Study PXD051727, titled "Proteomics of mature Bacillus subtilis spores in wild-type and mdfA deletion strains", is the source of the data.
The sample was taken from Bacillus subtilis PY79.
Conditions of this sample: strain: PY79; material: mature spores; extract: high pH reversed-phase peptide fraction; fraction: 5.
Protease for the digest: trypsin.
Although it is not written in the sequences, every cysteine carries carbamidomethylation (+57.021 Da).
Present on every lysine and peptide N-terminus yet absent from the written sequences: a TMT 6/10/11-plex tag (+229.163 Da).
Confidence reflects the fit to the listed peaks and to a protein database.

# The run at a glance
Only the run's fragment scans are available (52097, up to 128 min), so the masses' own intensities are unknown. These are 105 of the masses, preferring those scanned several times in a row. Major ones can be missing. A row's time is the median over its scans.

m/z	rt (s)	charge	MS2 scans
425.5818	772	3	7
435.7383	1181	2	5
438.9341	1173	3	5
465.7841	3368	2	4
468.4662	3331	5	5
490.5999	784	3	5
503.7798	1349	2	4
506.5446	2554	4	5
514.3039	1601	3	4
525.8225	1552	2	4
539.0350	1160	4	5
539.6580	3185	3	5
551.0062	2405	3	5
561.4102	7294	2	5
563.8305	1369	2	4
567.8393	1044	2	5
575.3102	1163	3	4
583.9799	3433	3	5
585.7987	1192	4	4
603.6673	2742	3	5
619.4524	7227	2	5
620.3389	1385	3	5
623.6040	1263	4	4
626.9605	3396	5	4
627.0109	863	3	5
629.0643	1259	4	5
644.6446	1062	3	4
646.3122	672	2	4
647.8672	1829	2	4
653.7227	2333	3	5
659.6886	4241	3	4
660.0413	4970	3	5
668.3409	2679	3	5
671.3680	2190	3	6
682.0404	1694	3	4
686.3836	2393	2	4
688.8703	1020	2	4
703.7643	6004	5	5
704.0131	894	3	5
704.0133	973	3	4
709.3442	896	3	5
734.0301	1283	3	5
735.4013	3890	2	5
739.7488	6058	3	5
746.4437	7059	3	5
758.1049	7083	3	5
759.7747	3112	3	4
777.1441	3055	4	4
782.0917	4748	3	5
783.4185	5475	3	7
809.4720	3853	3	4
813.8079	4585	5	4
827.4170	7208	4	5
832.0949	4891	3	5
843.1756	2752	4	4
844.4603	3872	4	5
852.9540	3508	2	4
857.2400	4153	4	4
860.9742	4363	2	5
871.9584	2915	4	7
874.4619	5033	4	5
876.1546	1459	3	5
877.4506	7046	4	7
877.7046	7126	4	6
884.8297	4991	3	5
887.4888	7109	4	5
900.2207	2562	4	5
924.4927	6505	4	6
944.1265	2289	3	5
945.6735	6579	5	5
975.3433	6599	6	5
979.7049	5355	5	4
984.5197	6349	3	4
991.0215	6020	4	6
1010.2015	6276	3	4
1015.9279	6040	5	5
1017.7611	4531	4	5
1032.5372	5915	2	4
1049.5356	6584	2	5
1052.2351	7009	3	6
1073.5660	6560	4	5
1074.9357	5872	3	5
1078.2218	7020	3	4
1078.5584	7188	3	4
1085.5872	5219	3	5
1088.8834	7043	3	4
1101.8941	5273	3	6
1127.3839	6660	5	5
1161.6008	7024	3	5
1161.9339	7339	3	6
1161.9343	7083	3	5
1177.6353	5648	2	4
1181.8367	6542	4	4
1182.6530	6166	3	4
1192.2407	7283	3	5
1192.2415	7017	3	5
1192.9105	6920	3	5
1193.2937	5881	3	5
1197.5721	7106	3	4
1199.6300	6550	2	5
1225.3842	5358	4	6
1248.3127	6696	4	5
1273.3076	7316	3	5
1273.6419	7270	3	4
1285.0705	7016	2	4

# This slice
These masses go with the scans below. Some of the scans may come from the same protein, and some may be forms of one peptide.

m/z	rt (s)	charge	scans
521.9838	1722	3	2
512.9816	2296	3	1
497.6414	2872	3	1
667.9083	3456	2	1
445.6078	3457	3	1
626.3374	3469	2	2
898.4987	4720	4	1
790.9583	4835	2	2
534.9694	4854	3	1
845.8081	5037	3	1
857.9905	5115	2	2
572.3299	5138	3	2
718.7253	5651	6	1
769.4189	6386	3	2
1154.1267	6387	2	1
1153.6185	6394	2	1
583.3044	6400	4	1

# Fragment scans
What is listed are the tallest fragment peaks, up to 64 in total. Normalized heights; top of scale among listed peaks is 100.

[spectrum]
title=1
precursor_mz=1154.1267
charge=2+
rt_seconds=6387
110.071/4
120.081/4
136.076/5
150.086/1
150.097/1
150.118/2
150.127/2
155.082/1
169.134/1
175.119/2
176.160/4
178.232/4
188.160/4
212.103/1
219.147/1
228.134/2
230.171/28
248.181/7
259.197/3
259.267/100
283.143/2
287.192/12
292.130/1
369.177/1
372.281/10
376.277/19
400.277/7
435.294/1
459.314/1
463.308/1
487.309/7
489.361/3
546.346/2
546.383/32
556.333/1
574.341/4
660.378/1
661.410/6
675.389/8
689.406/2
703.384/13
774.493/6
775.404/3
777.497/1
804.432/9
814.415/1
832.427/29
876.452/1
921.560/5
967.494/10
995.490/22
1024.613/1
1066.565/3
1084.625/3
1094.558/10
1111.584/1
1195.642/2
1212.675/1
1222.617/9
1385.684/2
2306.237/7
Candidate: GISSEEYVQYFLDGLK as its M+1 isotope
Posterior probability: 99%
Source protein: Uncharacterized oxidoreductase DltE (dltE, P39577)
Ions assigned:
m/z 546.38: y3
m/z 832.43: b6
m/z 230.17: whole tag
m/z 995.49: b7
m/z 376.28: y1
m/z 703.38: b5
m/z 287.19: b1
m/z 967.49: a7
m/z 1094.56: b8
m/z 372.28: a2
m/z 804.43: a6
m/z 1222.62: b9
m/z 675.39: a5
m/z 400.28: b2
m/z 2306.24: p
m/z 487.31: b3
m/z 661.41: y4
m/z 774.49: y5
m/z 136.08: imm. Y
m/z 921.56: y6
m/z 574.34: b4
m/z 120.08: imm. F
m/z 489.36: y2
m/z 259.20: a1
m/z 1066.57: a8
m/z 1084.63: y7
m/z 546.35: a4
m/z 1385.68: b10
m/z 228.13: internal VQ
m/z 459.31: a3
m/z 814.42: b6-H2O
m/z 292.13: internal QY
m/z 556.33: b4-H2O
m/z 1212.68: y8

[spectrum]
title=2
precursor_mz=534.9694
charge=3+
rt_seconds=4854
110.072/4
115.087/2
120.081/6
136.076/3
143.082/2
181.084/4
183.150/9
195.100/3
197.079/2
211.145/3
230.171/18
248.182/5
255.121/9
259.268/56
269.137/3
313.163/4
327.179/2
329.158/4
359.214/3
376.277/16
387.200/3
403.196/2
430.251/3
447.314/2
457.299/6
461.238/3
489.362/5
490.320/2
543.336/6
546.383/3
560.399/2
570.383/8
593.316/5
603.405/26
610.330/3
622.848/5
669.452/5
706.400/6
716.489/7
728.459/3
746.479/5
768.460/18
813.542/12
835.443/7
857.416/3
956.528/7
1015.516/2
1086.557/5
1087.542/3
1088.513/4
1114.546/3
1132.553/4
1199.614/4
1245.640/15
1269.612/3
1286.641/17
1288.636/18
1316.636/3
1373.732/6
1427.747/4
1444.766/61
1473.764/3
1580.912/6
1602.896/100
Candidate: EALYEWALK and a sodium ion in place of a proton (+21.982 Da), position not fixed by the fragments
Posterior probability: 40%
Source protein: Uncharacterized oxidoreductase DltE (dltE, P39577), if the peptide is right
Ions assigned:
m/z 1602.90: p
m/z 230.17: whole tag
m/z 376.28: y1
m/z 706.40: b4
m/z 543.34: b3
m/z 622.85: y8++
m/z 746.48: y4
m/z 489.36: y2
m/z 359.21: b1
m/z 430.25: b2
m/z 136.08: imm. Y
m/z 1114.55: b7
m/z 560.40: y3

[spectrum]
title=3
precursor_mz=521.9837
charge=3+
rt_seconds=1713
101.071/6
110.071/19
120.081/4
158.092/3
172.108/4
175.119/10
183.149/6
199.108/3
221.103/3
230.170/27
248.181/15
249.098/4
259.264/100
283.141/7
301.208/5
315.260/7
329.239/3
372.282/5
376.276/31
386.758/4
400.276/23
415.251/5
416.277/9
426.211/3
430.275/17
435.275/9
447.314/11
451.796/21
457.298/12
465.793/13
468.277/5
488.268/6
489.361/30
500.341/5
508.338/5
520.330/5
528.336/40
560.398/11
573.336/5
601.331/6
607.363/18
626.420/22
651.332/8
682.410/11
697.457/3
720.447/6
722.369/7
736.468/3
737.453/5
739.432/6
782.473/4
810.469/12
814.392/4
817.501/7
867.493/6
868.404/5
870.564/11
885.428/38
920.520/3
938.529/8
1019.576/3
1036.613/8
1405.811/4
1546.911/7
Candidate: unknown

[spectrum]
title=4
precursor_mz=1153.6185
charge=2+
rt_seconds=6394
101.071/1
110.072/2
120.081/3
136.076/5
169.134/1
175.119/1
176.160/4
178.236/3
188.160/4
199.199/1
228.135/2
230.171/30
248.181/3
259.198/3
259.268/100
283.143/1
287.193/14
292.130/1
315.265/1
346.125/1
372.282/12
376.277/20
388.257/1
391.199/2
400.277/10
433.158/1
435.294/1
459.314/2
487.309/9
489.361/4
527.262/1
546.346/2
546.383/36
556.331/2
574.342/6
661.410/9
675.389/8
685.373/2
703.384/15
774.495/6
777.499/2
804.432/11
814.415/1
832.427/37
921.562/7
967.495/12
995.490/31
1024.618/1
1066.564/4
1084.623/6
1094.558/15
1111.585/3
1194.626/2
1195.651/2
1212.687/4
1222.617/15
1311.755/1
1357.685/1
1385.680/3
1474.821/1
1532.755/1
Candidate: GISSEEYVQYFLDGLK
Posterior probability: 99%
Source protein: Uncharacterized oxidoreductase DltE (dltE, P39577)
Ions assigned:
m/z 832.43: b6
m/z 546.38: y3
m/z 995.49: b7
m/z 230.17: whole tag
m/z 376.28: y1
m/z 703.38: b5
m/z 1094.56: b8
m/z 1222.62: b9
m/z 287.19: b1
m/z 967.50: a7
m/z 372.28: a2
m/z 804.43: a6
m/z 400.28: b2
m/z 661.41: y4
m/z 487.31: b3
m/z 675.39: a5
m/z 921.56: y6
m/z 774.50: y5
m/z 1084.62: y7
m/z 574.34: b4
m/z 136.08: imm. Y
m/z 1212.69: y8
m/z 1066.56: a8
m/z 489.36: y2
m/z 120.08: imm. F
m/z 1385.68: b10
m/z 259.20: a1
m/z 1194.63: a9
m/z 228.14: internal VQ
m/z 546.35: a4
m/z 459.31: a3
m/z 556.33: b4-H2O
m/z 685.37: b5-H2O
m/z 1195.65: y8-NH3
m/z 391.20: internal YVQ
m/z 814.42: b6-H2O
m/z 1311.76: y9
m/z 1357.69: a10
m/z 1474.82: y10
m/z 433.16: internal SSEE
m/z 101.07: imm. Q
m/z 346.13: internal SEE
m/z 1532.76: b11
m/z 292.13: internal QY

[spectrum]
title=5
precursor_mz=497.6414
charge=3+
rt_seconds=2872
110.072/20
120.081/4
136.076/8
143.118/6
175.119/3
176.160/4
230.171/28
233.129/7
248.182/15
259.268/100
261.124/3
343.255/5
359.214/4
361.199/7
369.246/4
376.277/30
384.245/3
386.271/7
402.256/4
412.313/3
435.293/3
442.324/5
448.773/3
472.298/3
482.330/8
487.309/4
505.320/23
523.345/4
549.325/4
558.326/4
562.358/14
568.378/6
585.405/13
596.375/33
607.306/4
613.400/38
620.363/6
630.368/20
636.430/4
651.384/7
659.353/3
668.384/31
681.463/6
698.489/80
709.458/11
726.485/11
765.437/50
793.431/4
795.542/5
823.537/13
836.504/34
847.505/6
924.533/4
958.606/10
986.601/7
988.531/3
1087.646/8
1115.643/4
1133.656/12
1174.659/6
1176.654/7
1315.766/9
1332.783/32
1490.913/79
Candidate: RINIPYEK
Posterior probability: 99%
Source protein: Ribosome maturation factor RimP (rimP, P32726)
Ions assigned:
m/z 698.49: a4
m/z 1490.91: p
m/z 765.44: y4
m/z 613.40: b3
m/z 596.38: b3-NH3
m/z 668.38: y3
m/z 376.28: y1
m/z 230.17: whole tag
m/z 505.32: y2
m/z 585.41: a3
m/z 823.54: b5
m/z 726.49: b4
m/z 709.46: b4-NH3
m/z 958.61: a6
m/z 482.33: b2-NH3
m/z 1087.65: y7-H2O
m/z 136.08: imm. Y
m/z 986.60: b6
m/z 386.27: b1
m/z 795.54: a5
m/z 558.33: b7++
m/z 1115.64: b7
m/z 549.33: b7-H2O++
m/z 487.31: y2-H2O

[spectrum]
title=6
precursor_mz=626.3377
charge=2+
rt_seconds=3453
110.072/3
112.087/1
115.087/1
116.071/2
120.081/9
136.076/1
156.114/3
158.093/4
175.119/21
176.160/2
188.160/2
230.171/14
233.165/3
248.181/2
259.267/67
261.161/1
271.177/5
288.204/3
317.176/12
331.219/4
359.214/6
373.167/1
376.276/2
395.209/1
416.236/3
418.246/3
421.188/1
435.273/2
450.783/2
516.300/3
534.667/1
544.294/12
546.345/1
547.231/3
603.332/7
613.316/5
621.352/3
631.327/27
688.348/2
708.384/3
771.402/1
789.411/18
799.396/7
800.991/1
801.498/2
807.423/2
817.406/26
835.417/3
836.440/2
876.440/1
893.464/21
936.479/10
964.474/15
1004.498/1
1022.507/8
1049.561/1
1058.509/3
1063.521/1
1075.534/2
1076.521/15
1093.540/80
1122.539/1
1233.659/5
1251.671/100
Candidate: EGQSWFLR
Posterior probability: 99%
Source protein: Ribosome maturation factor RimP (rimP, P32726)
Ions assigned:
m/z 1251.67: p
m/z 631.33: b4
m/z 817.41: b5
m/z 175.12: y1
m/z 893.46: y7
m/z 789.41: a5
m/z 964.47: b6
m/z 230.17: whole tag
m/z 544.29: b3
m/z 936.48: a6
m/z 120.08: imm. F
m/z 603.33: a4
m/z 799.40: b5-H2O
m/z 359.21: b1
m/z 613.32: b4-H2O
m/z 271.18: y2-NH3
m/z 331.22: a1
m/z 158.09: y1-NH3
m/z 708.38: y5
m/z 516.30: a3
m/z 418.25: y3-NH3
m/z 621.35: y4
m/z 288.20: y2
m/z 416.24: b2
m/z 435.27: y3
m/z 836.44: y6
m/z 421.19: internal SWF
m/z 112.09: imm. R-NH3
m/z 876.44: y7-NH3

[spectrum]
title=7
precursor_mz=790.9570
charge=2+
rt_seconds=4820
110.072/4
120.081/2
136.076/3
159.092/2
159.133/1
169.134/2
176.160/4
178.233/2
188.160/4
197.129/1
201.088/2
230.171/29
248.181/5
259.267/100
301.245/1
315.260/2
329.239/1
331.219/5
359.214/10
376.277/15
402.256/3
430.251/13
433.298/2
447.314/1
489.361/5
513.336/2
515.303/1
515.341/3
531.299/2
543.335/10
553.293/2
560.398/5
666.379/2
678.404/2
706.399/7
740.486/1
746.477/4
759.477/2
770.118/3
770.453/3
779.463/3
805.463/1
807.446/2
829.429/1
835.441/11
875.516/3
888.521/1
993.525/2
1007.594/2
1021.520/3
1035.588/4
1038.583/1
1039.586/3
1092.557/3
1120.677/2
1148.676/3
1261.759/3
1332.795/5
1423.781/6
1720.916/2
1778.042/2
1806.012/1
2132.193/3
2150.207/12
Candidate: EALYEWALK
Posterior probability: 99%
Source protein: Uncharacterized oxidoreductase DltE (dltE, P39577)
Ions assigned:
m/z 230.17: whole tag
m/z 376.28: y1
m/z 430.25: b2
m/z 835.44: b5
m/z 543.34: b3
m/z 359.21: b1
m/z 706.40: b4
m/z 560.40: y3
m/z 489.36: y2
m/z 331.22: a1
m/z 746.48: y4
m/z 402.26: a2
m/z 1021.52: b6
m/z 515.34: a3
m/z 1092.56: b7
m/z 136.08: imm. Y
m/z 875.52: y5
m/z 807.45: a5
m/z 993.53: a6
m/z 678.40: a4
m/z 159.09: imm. W
m/z 1038.58: y6

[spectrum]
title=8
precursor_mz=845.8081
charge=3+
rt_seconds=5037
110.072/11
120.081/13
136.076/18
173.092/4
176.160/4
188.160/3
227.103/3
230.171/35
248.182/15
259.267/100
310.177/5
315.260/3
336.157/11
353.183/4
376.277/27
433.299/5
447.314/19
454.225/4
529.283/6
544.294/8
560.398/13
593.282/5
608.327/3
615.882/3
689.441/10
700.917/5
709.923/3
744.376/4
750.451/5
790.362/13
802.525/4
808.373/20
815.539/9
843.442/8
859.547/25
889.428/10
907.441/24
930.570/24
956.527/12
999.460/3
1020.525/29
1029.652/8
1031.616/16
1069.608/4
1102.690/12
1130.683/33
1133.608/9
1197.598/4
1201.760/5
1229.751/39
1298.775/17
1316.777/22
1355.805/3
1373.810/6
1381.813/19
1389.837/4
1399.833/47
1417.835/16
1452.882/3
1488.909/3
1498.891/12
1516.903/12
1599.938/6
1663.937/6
Candidate: M(ox)TN(deam)NTVLITGGSAGIGLELAK
Posterior probability: 95%
Source protein: Uncharacterized oxidoreductase DltE (dltE, P39577)
Ions assigned:
m/z 230.17: whole tag
m/z 1020.53: b7
m/z 376.28: y1
m/z 859.55: y6
m/z 907.44: b6
m/z 808.37: b5
m/z 447.31: y2
m/z 790.36: b5-H2O
m/z 560.40: y3
m/z 956.53: b7-CH4SO
m/z 689.44: y4
m/z 889.43: b6-H2O
m/z 1133.61: b8
m/z 1029.65: y8
m/z 843.44: b6-CH4SO
m/z 529.28: b3-CH4SO
m/z 593.28: b3
m/z 1069.61: b8-CH4SO
m/z 802.53: y5
m/z 744.38: b5-CH4SO

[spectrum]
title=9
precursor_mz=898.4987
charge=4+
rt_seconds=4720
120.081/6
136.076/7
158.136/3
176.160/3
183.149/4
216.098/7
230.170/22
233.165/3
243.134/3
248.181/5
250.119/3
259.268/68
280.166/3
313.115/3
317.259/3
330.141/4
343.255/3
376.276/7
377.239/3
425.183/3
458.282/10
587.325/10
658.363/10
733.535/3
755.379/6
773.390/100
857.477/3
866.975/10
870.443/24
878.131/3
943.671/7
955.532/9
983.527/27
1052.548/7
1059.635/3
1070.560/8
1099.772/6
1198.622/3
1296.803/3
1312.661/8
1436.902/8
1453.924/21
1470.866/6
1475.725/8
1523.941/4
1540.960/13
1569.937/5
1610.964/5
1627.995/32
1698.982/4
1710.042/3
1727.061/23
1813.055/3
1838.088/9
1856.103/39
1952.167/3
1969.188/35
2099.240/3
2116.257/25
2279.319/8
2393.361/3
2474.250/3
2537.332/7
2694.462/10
Candidate: LDEADPISQNYFLEVSSPGAERPLKK
Posterior probability: 99%
Source protein: Ribosome maturation factor RimP (rimP, P32726)
Ions assigned:
m/z 773.39: b5
m/z 1856.10: y13
m/z 1969.19: y14
m/z 1628.00: y11
m/z 983.53: b7
m/z 2116.26: y15
m/z 870.44: b6
m/z 1727.06: y12
m/z 230.17: whole tag
m/z 1453.92: y9
m/z 1540.96: y10
m/z 658.36: b4
m/z 458.28: b2
m/z 587.33: b3
m/z 1838.09: y13-H2O
m/z 955.53: a7
m/z 2279.32: y16
m/z 1436.90: y9-NH3
m/z 1312.66: b10
m/z 1475.73: b11
m/z 1070.56: b8
m/z 1052.55: b8-H2O
m/z 376.28: y1
m/z 943.67: y4
m/z 136.08: imm. Y
m/z 216.10: internal SQ
m/z 120.08: imm. F
m/z 1099.77: y5
m/z 755.38: b5-H2O
m/z 1610.96: y11-NH3
m/z 330.14: internal SQN
m/z 1523.94: y10-NH3
m/z 343.26: b1
m/z 2393.36: y17
m/z 1952.17: y14-NH3
m/z 733.54: y2
m/z 243.13: internal LE
m/z 1198.62: b9
m/z 1710.04: y12-NH3
m/z 2099.24: y15-NH3
m/z 425.18: internal NYF

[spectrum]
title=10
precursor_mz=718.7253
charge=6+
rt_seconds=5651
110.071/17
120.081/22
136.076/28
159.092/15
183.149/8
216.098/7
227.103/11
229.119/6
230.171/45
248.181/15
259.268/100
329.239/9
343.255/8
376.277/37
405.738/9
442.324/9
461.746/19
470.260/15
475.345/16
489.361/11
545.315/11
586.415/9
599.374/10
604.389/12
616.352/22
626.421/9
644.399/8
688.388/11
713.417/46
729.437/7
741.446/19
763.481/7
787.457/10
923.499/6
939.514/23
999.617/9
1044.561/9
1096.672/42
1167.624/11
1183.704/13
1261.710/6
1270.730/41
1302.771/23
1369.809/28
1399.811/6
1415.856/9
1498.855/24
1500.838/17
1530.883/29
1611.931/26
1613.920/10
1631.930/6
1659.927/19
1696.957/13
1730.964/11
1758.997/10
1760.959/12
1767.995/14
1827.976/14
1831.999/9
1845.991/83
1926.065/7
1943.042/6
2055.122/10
Candidate: VSEALSEKLDEADPISQNYFLEVSSPGAERPLK as its M+1 isotope
Posterior probability: 95%
Source protein: Ribosome maturation factor RimP (rimP, P32726)
Ions assigned:
m/z 1845.99: b13
m/z 230.17: whole tag
m/z 1096.67: y8
m/z 1270.73: y10
m/z 376.28: y1
m/z 1530.88: b10
m/z 136.08: imm. Y
m/z 1369.81: y11
m/z 1611.93: y13
m/z 1498.86: y12
m/z 1302.77: b8
m/z 616.35: b4
m/z 120.08: imm. F
m/z 1659.93: b11
m/z 1827.98: b13-H2O
m/z 1183.70: y9
m/z 545.32: b3
m/z 1730.96: b12
m/z 489.36: y2
m/z 1759.00: y14
m/z 329.24: b1
m/z 999.62: y7
m/z 586.42: y3
m/z 1415.86: b9
m/z 729.44: b5
m/z 216.10: internal SQ
m/z 229.12: internal LD
m/z 923.50: b13++
m/z 1631.93: a11
m/z 1943.04: b14

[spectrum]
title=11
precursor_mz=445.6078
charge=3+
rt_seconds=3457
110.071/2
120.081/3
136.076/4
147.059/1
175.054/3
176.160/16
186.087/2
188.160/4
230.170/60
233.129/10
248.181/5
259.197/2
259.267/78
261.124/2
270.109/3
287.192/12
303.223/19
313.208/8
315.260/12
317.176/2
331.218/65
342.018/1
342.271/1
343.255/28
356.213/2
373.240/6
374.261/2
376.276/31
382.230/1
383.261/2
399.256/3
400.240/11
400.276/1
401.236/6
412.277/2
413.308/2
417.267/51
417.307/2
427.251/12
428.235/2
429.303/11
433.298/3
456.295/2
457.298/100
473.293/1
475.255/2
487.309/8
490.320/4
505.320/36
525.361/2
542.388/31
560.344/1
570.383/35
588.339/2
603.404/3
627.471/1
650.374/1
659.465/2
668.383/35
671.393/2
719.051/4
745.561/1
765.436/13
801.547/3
Against scan 5, the neutral mass is about 156.10 Da lighter. Shared peaks include that scan's y1, y2, y3 and y4. Shifted by that mass: scan 5's b3 to 457.30 (b2 here), b4 to 570.38 (b3 here).
Candidate: INIPYEK
Posterior probability: 99%
Source protein: Ribosome maturation factor RimP (rimP, P32726)
Ions assigned:
m/z 457.30: b2
m/z 230.17: whole tag
m/z 505.32: y2
m/z 570.38: b3
m/z 668.38: y3
m/z 542.39: a3
m/z 376.28: y1
m/z 343.26: b1
m/z 765.44: y4
m/z 315.26: a1
m/z 429.30: a2
m/z 233.13: internal PY-CO
m/z 487.31: y2-H2O
m/z 136.08: imm. Y
m/z 261.12: internal PY
m/z 650.37: y3-H2O

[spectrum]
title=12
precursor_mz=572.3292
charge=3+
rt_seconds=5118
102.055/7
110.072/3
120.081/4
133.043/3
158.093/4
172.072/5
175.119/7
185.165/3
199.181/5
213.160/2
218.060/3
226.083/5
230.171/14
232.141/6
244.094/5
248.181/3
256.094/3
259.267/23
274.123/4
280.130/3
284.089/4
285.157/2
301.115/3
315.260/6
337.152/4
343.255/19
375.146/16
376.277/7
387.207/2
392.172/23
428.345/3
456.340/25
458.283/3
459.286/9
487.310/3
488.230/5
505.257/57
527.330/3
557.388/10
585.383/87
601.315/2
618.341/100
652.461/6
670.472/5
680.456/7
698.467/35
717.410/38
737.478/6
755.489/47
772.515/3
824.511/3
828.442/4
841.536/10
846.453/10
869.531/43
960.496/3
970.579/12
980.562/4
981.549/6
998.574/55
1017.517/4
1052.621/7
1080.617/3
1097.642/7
Candidate: LLELGNEVIICGR
Posterior probability: 60%
Lower-ranked matches: LLEIGNEVIICGR [35%]
Mass alone cannot separate the I and L versions.
Source protein: Uncharacterized oxidoreductase DltE (dltE, P39577)
Ions assigned (first sequence):
m/z 618.34: y5
m/z 585.38: b3
m/z 505.26: y4
m/z 998.57: b7
m/z 755.49: b5
m/z 869.53: b6
m/z 717.41: y6
m/z 698.47: b4
m/z 456.34: b2
m/z 392.17: y3
m/z 343.26: b1
m/z 375.15: y3-NH3
m/z 230.17: whole tag
m/z 970.58: a7
m/z 846.45: y7
m/z 841.54: a6
m/z 557.39: a3
m/z 175.12: y1
m/z 102.06: imm. E
m/z 1097.64: b8
m/z 680.46: b4-H2O
m/z 981.55: b7-NH3
m/z 315.26: a1
m/z 737.48: b5-H2O
m/z 232.14: y2
m/z 244.09: internal NE
m/z 226.08: internal NE-H2O
m/z 670.47: a4
m/z 172.07: internal GN
m/z 488.23: y4-NH3
m/z 274.12: internal IC
m/z 980.56: b7-H2O
m/z 158.09: y1-NH3
m/z 828.44: y7-H2O
m/z 1017.52: y9
m/z 1080.62: b8-NH3
m/z 960.50: y8
m/z 185.17: internal VI-CO
m/z 301.12: internal GNE
m/z 133.04: imm. C(cam)
m/z 428.35: a2
m/z 218.06: internal CG
m/z 601.32: y5-NH3
m/z 213.16: internal VI
m/z 285.16: internal LGN
m/z 387.21: internal IIC

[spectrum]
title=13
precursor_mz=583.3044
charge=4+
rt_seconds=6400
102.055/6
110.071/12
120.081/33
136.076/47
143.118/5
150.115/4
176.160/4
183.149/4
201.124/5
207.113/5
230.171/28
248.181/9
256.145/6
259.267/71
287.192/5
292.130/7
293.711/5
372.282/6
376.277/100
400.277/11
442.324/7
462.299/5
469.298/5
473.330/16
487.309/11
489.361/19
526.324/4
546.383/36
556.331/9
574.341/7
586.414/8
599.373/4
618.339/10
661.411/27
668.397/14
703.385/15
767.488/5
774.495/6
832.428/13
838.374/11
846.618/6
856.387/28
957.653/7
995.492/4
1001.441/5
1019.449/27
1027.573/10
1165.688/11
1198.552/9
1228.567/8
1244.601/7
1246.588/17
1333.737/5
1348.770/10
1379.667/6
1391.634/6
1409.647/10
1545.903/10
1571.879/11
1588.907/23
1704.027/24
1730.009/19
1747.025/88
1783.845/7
Relative to scan 4, the neutral mass is about 23.97 Da heavier. Recurring here: scan 4's b3, b4, b5, y1, y2, y3, y4 and y5. Moved by the same mass: scan 4's b6 to 856.39, b7 to 1019.45, b9 to 1246.59, b10 to 1409.65.
Candidate: GISSEEYVQYFLDGLK and an aluminium ion in place of three protons (+23.958 Da), position not fixed by the fragments
Posterior probability: 90%
Source protein: Uncharacterized oxidoreductase DltE (dltE, P39577)
Ions assigned:
m/z 376.28: y1
m/z 136.08: imm. Y
m/z 546.38: y3
m/z 120.08: imm. F
m/z 230.17: whole tag
m/z 856.39: b6
m/z 661.41: y4
m/z 1019.45: b7
m/z 489.36: y2
m/z 1246.59: b9
m/z 703.39: b5
m/z 838.37: b6-H2O
m/z 487.31: b3
m/z 400.28: b2
m/z 1409.65: b10
m/z 556.33: b4-H2O
m/z 1228.57: b9-H2O
m/z 574.34: b4
m/z 292.13: internal QY
m/z 1391.63: b10-H2O
m/z 774.50: y5
m/z 102.06: imm. E
m/z 372.28: a2
m/z 1001.44: b7-H2O
m/z 201.12: internal IS
m/z 469.30: b3-H2O
m/z 287.19: b1

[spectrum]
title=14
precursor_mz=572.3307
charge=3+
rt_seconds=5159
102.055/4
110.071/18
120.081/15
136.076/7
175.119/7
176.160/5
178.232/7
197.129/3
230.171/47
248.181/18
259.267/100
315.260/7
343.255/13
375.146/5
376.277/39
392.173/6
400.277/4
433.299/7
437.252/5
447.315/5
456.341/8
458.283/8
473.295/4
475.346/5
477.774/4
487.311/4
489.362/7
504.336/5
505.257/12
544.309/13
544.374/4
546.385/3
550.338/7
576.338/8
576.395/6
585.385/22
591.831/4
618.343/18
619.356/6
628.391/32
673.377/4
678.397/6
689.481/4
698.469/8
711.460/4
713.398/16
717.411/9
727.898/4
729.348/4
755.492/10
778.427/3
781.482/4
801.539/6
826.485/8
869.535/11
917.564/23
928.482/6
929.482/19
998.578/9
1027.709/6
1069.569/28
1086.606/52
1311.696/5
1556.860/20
Candidate: LLELGNEVIICGR
Posterior probability: 60%
Lower-ranked matches: LLEIGNEVIICGR [35%]
Mass alone cannot separate the I and L versions.
Source protein: Uncharacterized oxidoreductase DltE (dltE, P39577)
Ions assigned (first sequence):
m/z 230.17: whole tag
m/z 585.39: b3
m/z 618.34: y5
m/z 343.26: b1
m/z 505.26: y4
m/z 869.54: b6
m/z 755.49: b5
m/z 998.58: b7
m/z 717.41: y6
m/z 456.34: b2
m/z 698.47: b4
m/z 175.12: y1
m/z 315.26: a1
m/z 392.17: y3
m/z 375.15: y3-NH3
m/z 102.06: imm. E

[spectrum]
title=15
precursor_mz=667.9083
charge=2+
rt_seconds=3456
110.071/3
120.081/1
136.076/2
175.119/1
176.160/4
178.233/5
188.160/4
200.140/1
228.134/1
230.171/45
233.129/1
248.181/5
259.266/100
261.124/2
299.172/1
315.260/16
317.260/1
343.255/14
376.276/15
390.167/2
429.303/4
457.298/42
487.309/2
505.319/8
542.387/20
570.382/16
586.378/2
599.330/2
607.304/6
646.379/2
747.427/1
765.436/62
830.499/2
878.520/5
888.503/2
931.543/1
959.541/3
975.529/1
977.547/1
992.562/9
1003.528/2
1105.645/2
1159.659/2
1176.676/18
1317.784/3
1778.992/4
The same neutral mass as scan 11, in a different charge state and at about the same time. Shared peaks include scan 11's b1, b2, b3, y1, y2 and y4.
Candidate: INIPYEK
Posterior probability: 98%
Source protein: Ribosome maturation factor RimP (rimP, P32726)
Ions assigned:
m/z 765.44: y4
m/z 230.17: whole tag
m/z 457.30: b2
m/z 542.39: a3
m/z 570.38: b3
m/z 315.26: a1
m/z 376.28: y1
m/z 343.26: b1
m/z 992.56: y6
m/z 505.32: y2
m/z 878.52: y5
m/z 429.30: a2
m/z 959.54: b6
m/z 136.08: imm. Y
m/z 487.31: y2-H2O
m/z 390.17: internal PYE
m/z 261.12: internal PY
m/z 830.50: b5
m/z 233.13: internal PY-CO
m/z 747.43: y4-H2O
m/z 931.54: a6
m/z 975.53: y6-NH3
m/z 200.14: internal NI-CO
m/z 228.13: internal NI

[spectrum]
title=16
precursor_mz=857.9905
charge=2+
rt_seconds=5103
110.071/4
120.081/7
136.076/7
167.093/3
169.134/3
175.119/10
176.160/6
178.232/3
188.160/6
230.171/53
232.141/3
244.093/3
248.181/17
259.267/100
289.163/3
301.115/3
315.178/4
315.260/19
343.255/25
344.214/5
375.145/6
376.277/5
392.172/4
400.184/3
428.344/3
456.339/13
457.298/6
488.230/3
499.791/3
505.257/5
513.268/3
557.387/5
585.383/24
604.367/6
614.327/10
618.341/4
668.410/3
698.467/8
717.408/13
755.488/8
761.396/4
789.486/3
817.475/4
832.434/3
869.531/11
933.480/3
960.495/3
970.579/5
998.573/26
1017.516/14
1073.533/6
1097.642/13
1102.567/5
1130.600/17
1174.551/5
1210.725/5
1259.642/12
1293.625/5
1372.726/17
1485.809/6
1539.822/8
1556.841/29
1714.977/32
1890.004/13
Candidate: LLELGNEVIICGR
Posterior probability: 60%
Lower-ranked matches: LLEIGNEVIICGR [35%]
Mass alone cannot separate the I and L versions.
Source protein: Uncharacterized oxidoreductase DltE (dltE, P39577)
Ions assigned (first sequence):
m/z 230.17: whole tag
m/z 1714.98: p
m/z 998.57: b7
m/z 343.26: b1
m/z 585.38: b3
m/z 315.26: a1
m/z 1130.60: y10
m/z 1372.73: y12
m/z 1017.52: y9
m/z 456.34: b2
m/z 717.41: y6
m/z 1097.64: b8
m/z 1259.64: y11
m/z 869.53: b6
m/z 175.12: y1
m/z 698.47: b4
m/z 755.49: b5
m/z 375.15: y3-NH3
m/z 557.39: a3
m/z 505.26: y4
m/z 970.58: a7
m/z 1210.73: b9
m/z 392.17: y3
m/z 618.34: y5
m/z 232.14: y2
m/z 301.12: internal GNE
m/z 960.50: y8
m/z 428.34: a2
m/z 400.18: internal GNEV
m/z 244.09: internal NE
m/z 488.23: y4-NH3

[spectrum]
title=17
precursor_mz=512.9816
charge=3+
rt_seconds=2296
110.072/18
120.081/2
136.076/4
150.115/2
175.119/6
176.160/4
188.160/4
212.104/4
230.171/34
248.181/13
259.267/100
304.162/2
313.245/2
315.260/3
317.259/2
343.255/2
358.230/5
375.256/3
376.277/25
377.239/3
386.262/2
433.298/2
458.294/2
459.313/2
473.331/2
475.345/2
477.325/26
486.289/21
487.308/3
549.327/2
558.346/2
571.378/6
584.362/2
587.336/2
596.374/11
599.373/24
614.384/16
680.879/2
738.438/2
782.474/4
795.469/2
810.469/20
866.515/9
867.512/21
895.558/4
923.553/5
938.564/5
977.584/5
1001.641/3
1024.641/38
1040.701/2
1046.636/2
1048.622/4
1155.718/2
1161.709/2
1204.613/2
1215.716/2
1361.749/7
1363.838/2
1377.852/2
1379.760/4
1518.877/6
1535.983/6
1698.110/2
Candidate: QQLPNIHTK
Posterior probability: 99%
Source protein: Uncharacterized oxidoreductase DltE (dltE, P39577)
Ions assigned:
m/z 230.17: whole tag
m/z 477.33: y2
m/z 376.28: y1
m/z 599.37: b3
m/z 486.29: b2
m/z 810.47: b5
m/z 110.07: imm. H
m/z 614.38: y3
m/z 596.37: y3-H2O
m/z 571.38: a3
m/z 358.23: b1
m/z 938.56: y6
m/z 923.55: b6
m/z 895.56: a6
m/z 782.47: a5
m/z 459.31: y2-H2O
m/z 458.29: a2

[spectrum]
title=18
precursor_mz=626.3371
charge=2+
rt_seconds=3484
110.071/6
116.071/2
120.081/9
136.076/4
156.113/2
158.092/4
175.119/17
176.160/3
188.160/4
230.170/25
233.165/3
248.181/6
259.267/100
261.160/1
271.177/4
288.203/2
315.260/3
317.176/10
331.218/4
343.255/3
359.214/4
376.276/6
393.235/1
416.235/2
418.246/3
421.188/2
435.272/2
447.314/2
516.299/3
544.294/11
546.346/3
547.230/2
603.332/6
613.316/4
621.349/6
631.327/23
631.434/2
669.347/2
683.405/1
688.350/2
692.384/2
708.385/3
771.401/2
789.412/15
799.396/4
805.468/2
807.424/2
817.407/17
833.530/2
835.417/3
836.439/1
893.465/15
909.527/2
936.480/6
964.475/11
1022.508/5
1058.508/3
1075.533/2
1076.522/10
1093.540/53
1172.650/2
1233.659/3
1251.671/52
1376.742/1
The same precursor as scan 6. Shared peaks include that scan's b6, y1, y2, y3, y4, y5, y6 and y7.
Candidate: EGQSWFLR
Posterior probability: 99%
Source protein: Ribosome maturation factor RimP (rimP, P32726)
Ions assigned:
m/z 1251.67: p
m/z 230.17: whole tag
m/z 631.33: b4
m/z 175.12: y1
m/z 817.41: b5
m/z 789.41: a5
m/z 893.47: y7
m/z 544.29: b3
m/z 964.48: b6
m/z 120.08: imm. F
m/z 936.48: a6
m/z 621.35: y4
m/z 603.33: a4
m/z 331.22: a1
m/z 799.40: b5-H2O
m/z 359.21: b1
m/z 613.32: b4-H2O
m/z 271.18: y2-NH3
m/z 158.09: y1-NH3
m/z 516.30: a3
m/z 708.39: y5
m/z 418.25: y3-NH3
m/z 288.20: y2
m/z 435.27: y3
m/z 416.24: b2
m/z 421.19: internal SWF
m/z 836.44: y6

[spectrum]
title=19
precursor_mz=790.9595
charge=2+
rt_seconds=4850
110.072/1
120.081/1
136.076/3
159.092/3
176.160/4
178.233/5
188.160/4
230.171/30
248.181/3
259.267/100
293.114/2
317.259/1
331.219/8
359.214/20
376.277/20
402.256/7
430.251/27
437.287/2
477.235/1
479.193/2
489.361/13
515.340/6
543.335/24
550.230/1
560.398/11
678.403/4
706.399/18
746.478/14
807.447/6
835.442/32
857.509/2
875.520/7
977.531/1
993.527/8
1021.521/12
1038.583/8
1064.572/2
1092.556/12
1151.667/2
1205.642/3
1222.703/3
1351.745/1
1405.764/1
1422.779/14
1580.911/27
Same precursor as scan 7. The peaks in common include that scan's b6, b7, y1, y2, y3, y4, y5 and y6.
Candidate: EALYEWALK
Posterior probability: 99%
Source protein: Uncharacterized oxidoreductase DltE (dltE, P39577)
Ions assigned:
m/z 835.44: b5
m/z 230.17: whole tag
m/z 1580.91: p
m/z 430.25: b2
m/z 543.34: b3
m/z 359.21: b1
m/z 376.28: y1
m/z 706.40: b4
m/z 746.48: y4
m/z 489.36: y2
m/z 1021.52: b6
m/z 1092.56: b7
m/z 560.40: y3
m/z 331.22: a1
m/z 993.53: a6
m/z 1038.58: y6
m/z 875.52: y5
m/z 402.26: a2
m/z 515.34: a3
m/z 807.45: a5
m/z 678.40: a4
m/z 159.09: imm. W
m/z 136.08: imm. Y
m/z 1222.70: y8
m/z 1205.64: b8
m/z 1151.67: y7
m/z 293.11: internal YE
m/z 857.51: y5-H2O
m/z 479.19: internal YEW
m/z 550.23: internal YEWA
m/z 477.24: internal ALYE

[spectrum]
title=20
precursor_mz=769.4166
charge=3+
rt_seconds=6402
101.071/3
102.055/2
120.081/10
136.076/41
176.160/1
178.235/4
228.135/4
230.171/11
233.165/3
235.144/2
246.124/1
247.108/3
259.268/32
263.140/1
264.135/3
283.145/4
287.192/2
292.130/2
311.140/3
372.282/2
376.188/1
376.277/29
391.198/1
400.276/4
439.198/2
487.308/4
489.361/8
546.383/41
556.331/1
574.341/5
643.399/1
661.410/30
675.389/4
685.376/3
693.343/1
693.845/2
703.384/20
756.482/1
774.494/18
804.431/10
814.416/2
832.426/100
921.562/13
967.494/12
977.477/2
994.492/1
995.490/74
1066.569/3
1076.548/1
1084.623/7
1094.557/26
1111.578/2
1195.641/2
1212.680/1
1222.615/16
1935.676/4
Same neutral mass as scan 4, at another charge and at about the same time. Shared peaks include that scan's y1, y2, y3, y4, y5, y6, y7 and y8.
Candidate: GISSEEYVQYFLDGLK
Posterior probability: 99%
Source protein: Uncharacterized oxidoreductase DltE (dltE, P39577)
Ions assigned:
m/z 832.43: b6
m/z 995.49: b7
m/z 546.38: y3
m/z 136.08: imm. Y
m/z 661.41: y4
m/z 376.28: y1
m/z 1094.56: b8
m/z 703.38: b5
m/z 774.49: y5
m/z 1222.62: b9
m/z 921.56: y6
m/z 967.49: a7
m/z 230.17: whole tag
m/z 804.43: a6
m/z 120.08: imm. F
m/z 489.36: y2
m/z 1084.62: y7
m/z 574.34: b4
m/z 228.14: internal VQ
m/z 283.15: internal YF-CO
m/z 487.31: b3
m/z 400.28: b2
m/z 675.39: a5
m/z 1066.57: a8
m/z 264.14: internal QY-CO
m/z 311.14: internal YF
m/z 101.07: imm. Q
m/z 685.38: b5-H2O
m/z 292.13: internal QY
m/z 814.42: b6-H2O
m/z 235.14: internal YV-CO
m/z 977.48: b7-H2O
m/z 102.06: imm. E
m/z 372.28: a2
m/z 439.20: internal QYF
m/z 287.19: b1
m/z 556.33: b4-H2O
m/z 756.48: y5-H2O
m/z 643.40: y4-H2O
m/z 1212.68: y8
m/z 376.19: internal FLD
m/z 263.14: internal YV
m/z 1076.55: b8-H2O
m/z 391.20: internal YVQ

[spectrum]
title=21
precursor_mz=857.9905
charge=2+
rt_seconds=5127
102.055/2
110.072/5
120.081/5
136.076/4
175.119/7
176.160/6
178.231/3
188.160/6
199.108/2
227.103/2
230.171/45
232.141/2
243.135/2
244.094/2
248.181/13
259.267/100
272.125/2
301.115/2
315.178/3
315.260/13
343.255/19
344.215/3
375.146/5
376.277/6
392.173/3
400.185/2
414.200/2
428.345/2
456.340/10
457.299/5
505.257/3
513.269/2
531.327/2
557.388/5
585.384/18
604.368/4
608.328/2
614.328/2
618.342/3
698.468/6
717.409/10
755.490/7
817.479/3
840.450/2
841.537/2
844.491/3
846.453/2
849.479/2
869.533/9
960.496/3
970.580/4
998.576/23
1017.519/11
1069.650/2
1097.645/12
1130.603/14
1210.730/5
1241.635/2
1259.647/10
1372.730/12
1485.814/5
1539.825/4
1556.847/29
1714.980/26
Candidate: LLELGNEVIICGR
Posterior probability: 60%
Lower-ranked matches: LLEIGNEVIICGR [35%]
Mass alone cannot separate the I and L versions.
Source protein: Uncharacterized oxidoreductase DltE (dltE, P39577)
Ions assigned (first sequence):
m/z 230.17: whole tag
m/z 1714.98: p
m/z 998.58: b7
m/z 343.26: b1
m/z 585.38: b3
m/z 1130.60: y10
m/z 315.26: a1
m/z 1097.65: b8
m/z 1372.73: y12
m/z 1017.52: y9
m/z 1259.65: y11
m/z 717.41: y6
m/z 456.34: b2
m/z 869.53: b6
m/z 175.12: y1
m/z 755.49: b5
m/z 698.47: b4
m/z 375.15: y3-NH3
m/z 1210.73: b9
m/z 557.39: a3
m/z 970.58: a7
m/z 392.17: y3
m/z 505.26: y4
m/z 618.34: y5
m/z 960.50: y8
m/z 232.14: y2
m/z 846.45: y7
m/z 301.12: internal GNE
m/z 428.35: a2
m/z 1241.64: y11-H2O
m/z 244.09: internal NE
m/z 414.20: internal ELGN
m/z 400.19: internal GNEV
m/z 102.06: imm. E
m/z 849.48: p-NH3++
m/z 1069.65: a8
m/z 243.14: internal LE
m/z 841.54: a6

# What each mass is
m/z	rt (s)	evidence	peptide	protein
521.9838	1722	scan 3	unknown	-
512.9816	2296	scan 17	QQLPNIHTK	dltE
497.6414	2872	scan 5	RINIPYEK	rimP
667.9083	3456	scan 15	INIPYEK	rimP
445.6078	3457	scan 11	INIPYEK	rimP
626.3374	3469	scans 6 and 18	EGQSWFLR	rimP
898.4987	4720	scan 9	LDEADPISQNYFLEVSSPGAERPLKK	rimP
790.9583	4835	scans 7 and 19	EALYEWALK	dltE
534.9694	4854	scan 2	EALYEWALK with a sodium ion in place of a proton (+21.982 Da) (unlocalised) (only a guess)	dltE, if the peptide is right
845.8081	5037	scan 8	M(ox)TN(deam)NTVLITGGSAGIGLELAK	dltE
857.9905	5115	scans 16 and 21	LLELGNEVIICGR (I or L uncertain)	dltE
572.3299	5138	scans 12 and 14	LLELGNEVIICGR (I or L uncertain)	dltE
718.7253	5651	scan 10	VSEALSEKLDEADPISQNYFLEVSSPGAERPLK as its M+1 isotope	rimP
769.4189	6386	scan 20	GISSEEYVQYFLDGLK	dltE
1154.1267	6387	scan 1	GISSEEYVQYFLDGLK as its M+1 isotope	dltE
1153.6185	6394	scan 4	GISSEEYVQYFLDGLK	dltE
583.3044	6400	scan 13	GISSEEYVQYFLDGLK with an aluminium ion in place of three protons (+23.958 Da); the site is not settled	dltE

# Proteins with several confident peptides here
- Scans 1, 4, 7, 8, 12, 13, 14, 16, 17, 19, 20 and 21: 5 peptides of Uncharacterized oxidoreductase DltE (dltE, P39577). These scans cover residues 3-23, 25-37, 47-55, 66-74 and 203-218 of its 252 residues. Scan 2 may belong here too.
- Scans 5, 6, 9, 10, 11, 15 and 18: 5 peptides of Ribosome maturation factor RimP (rimP, P32726). These scans cover residues 32-39, 56-89 and 139-146 of its 156 residues.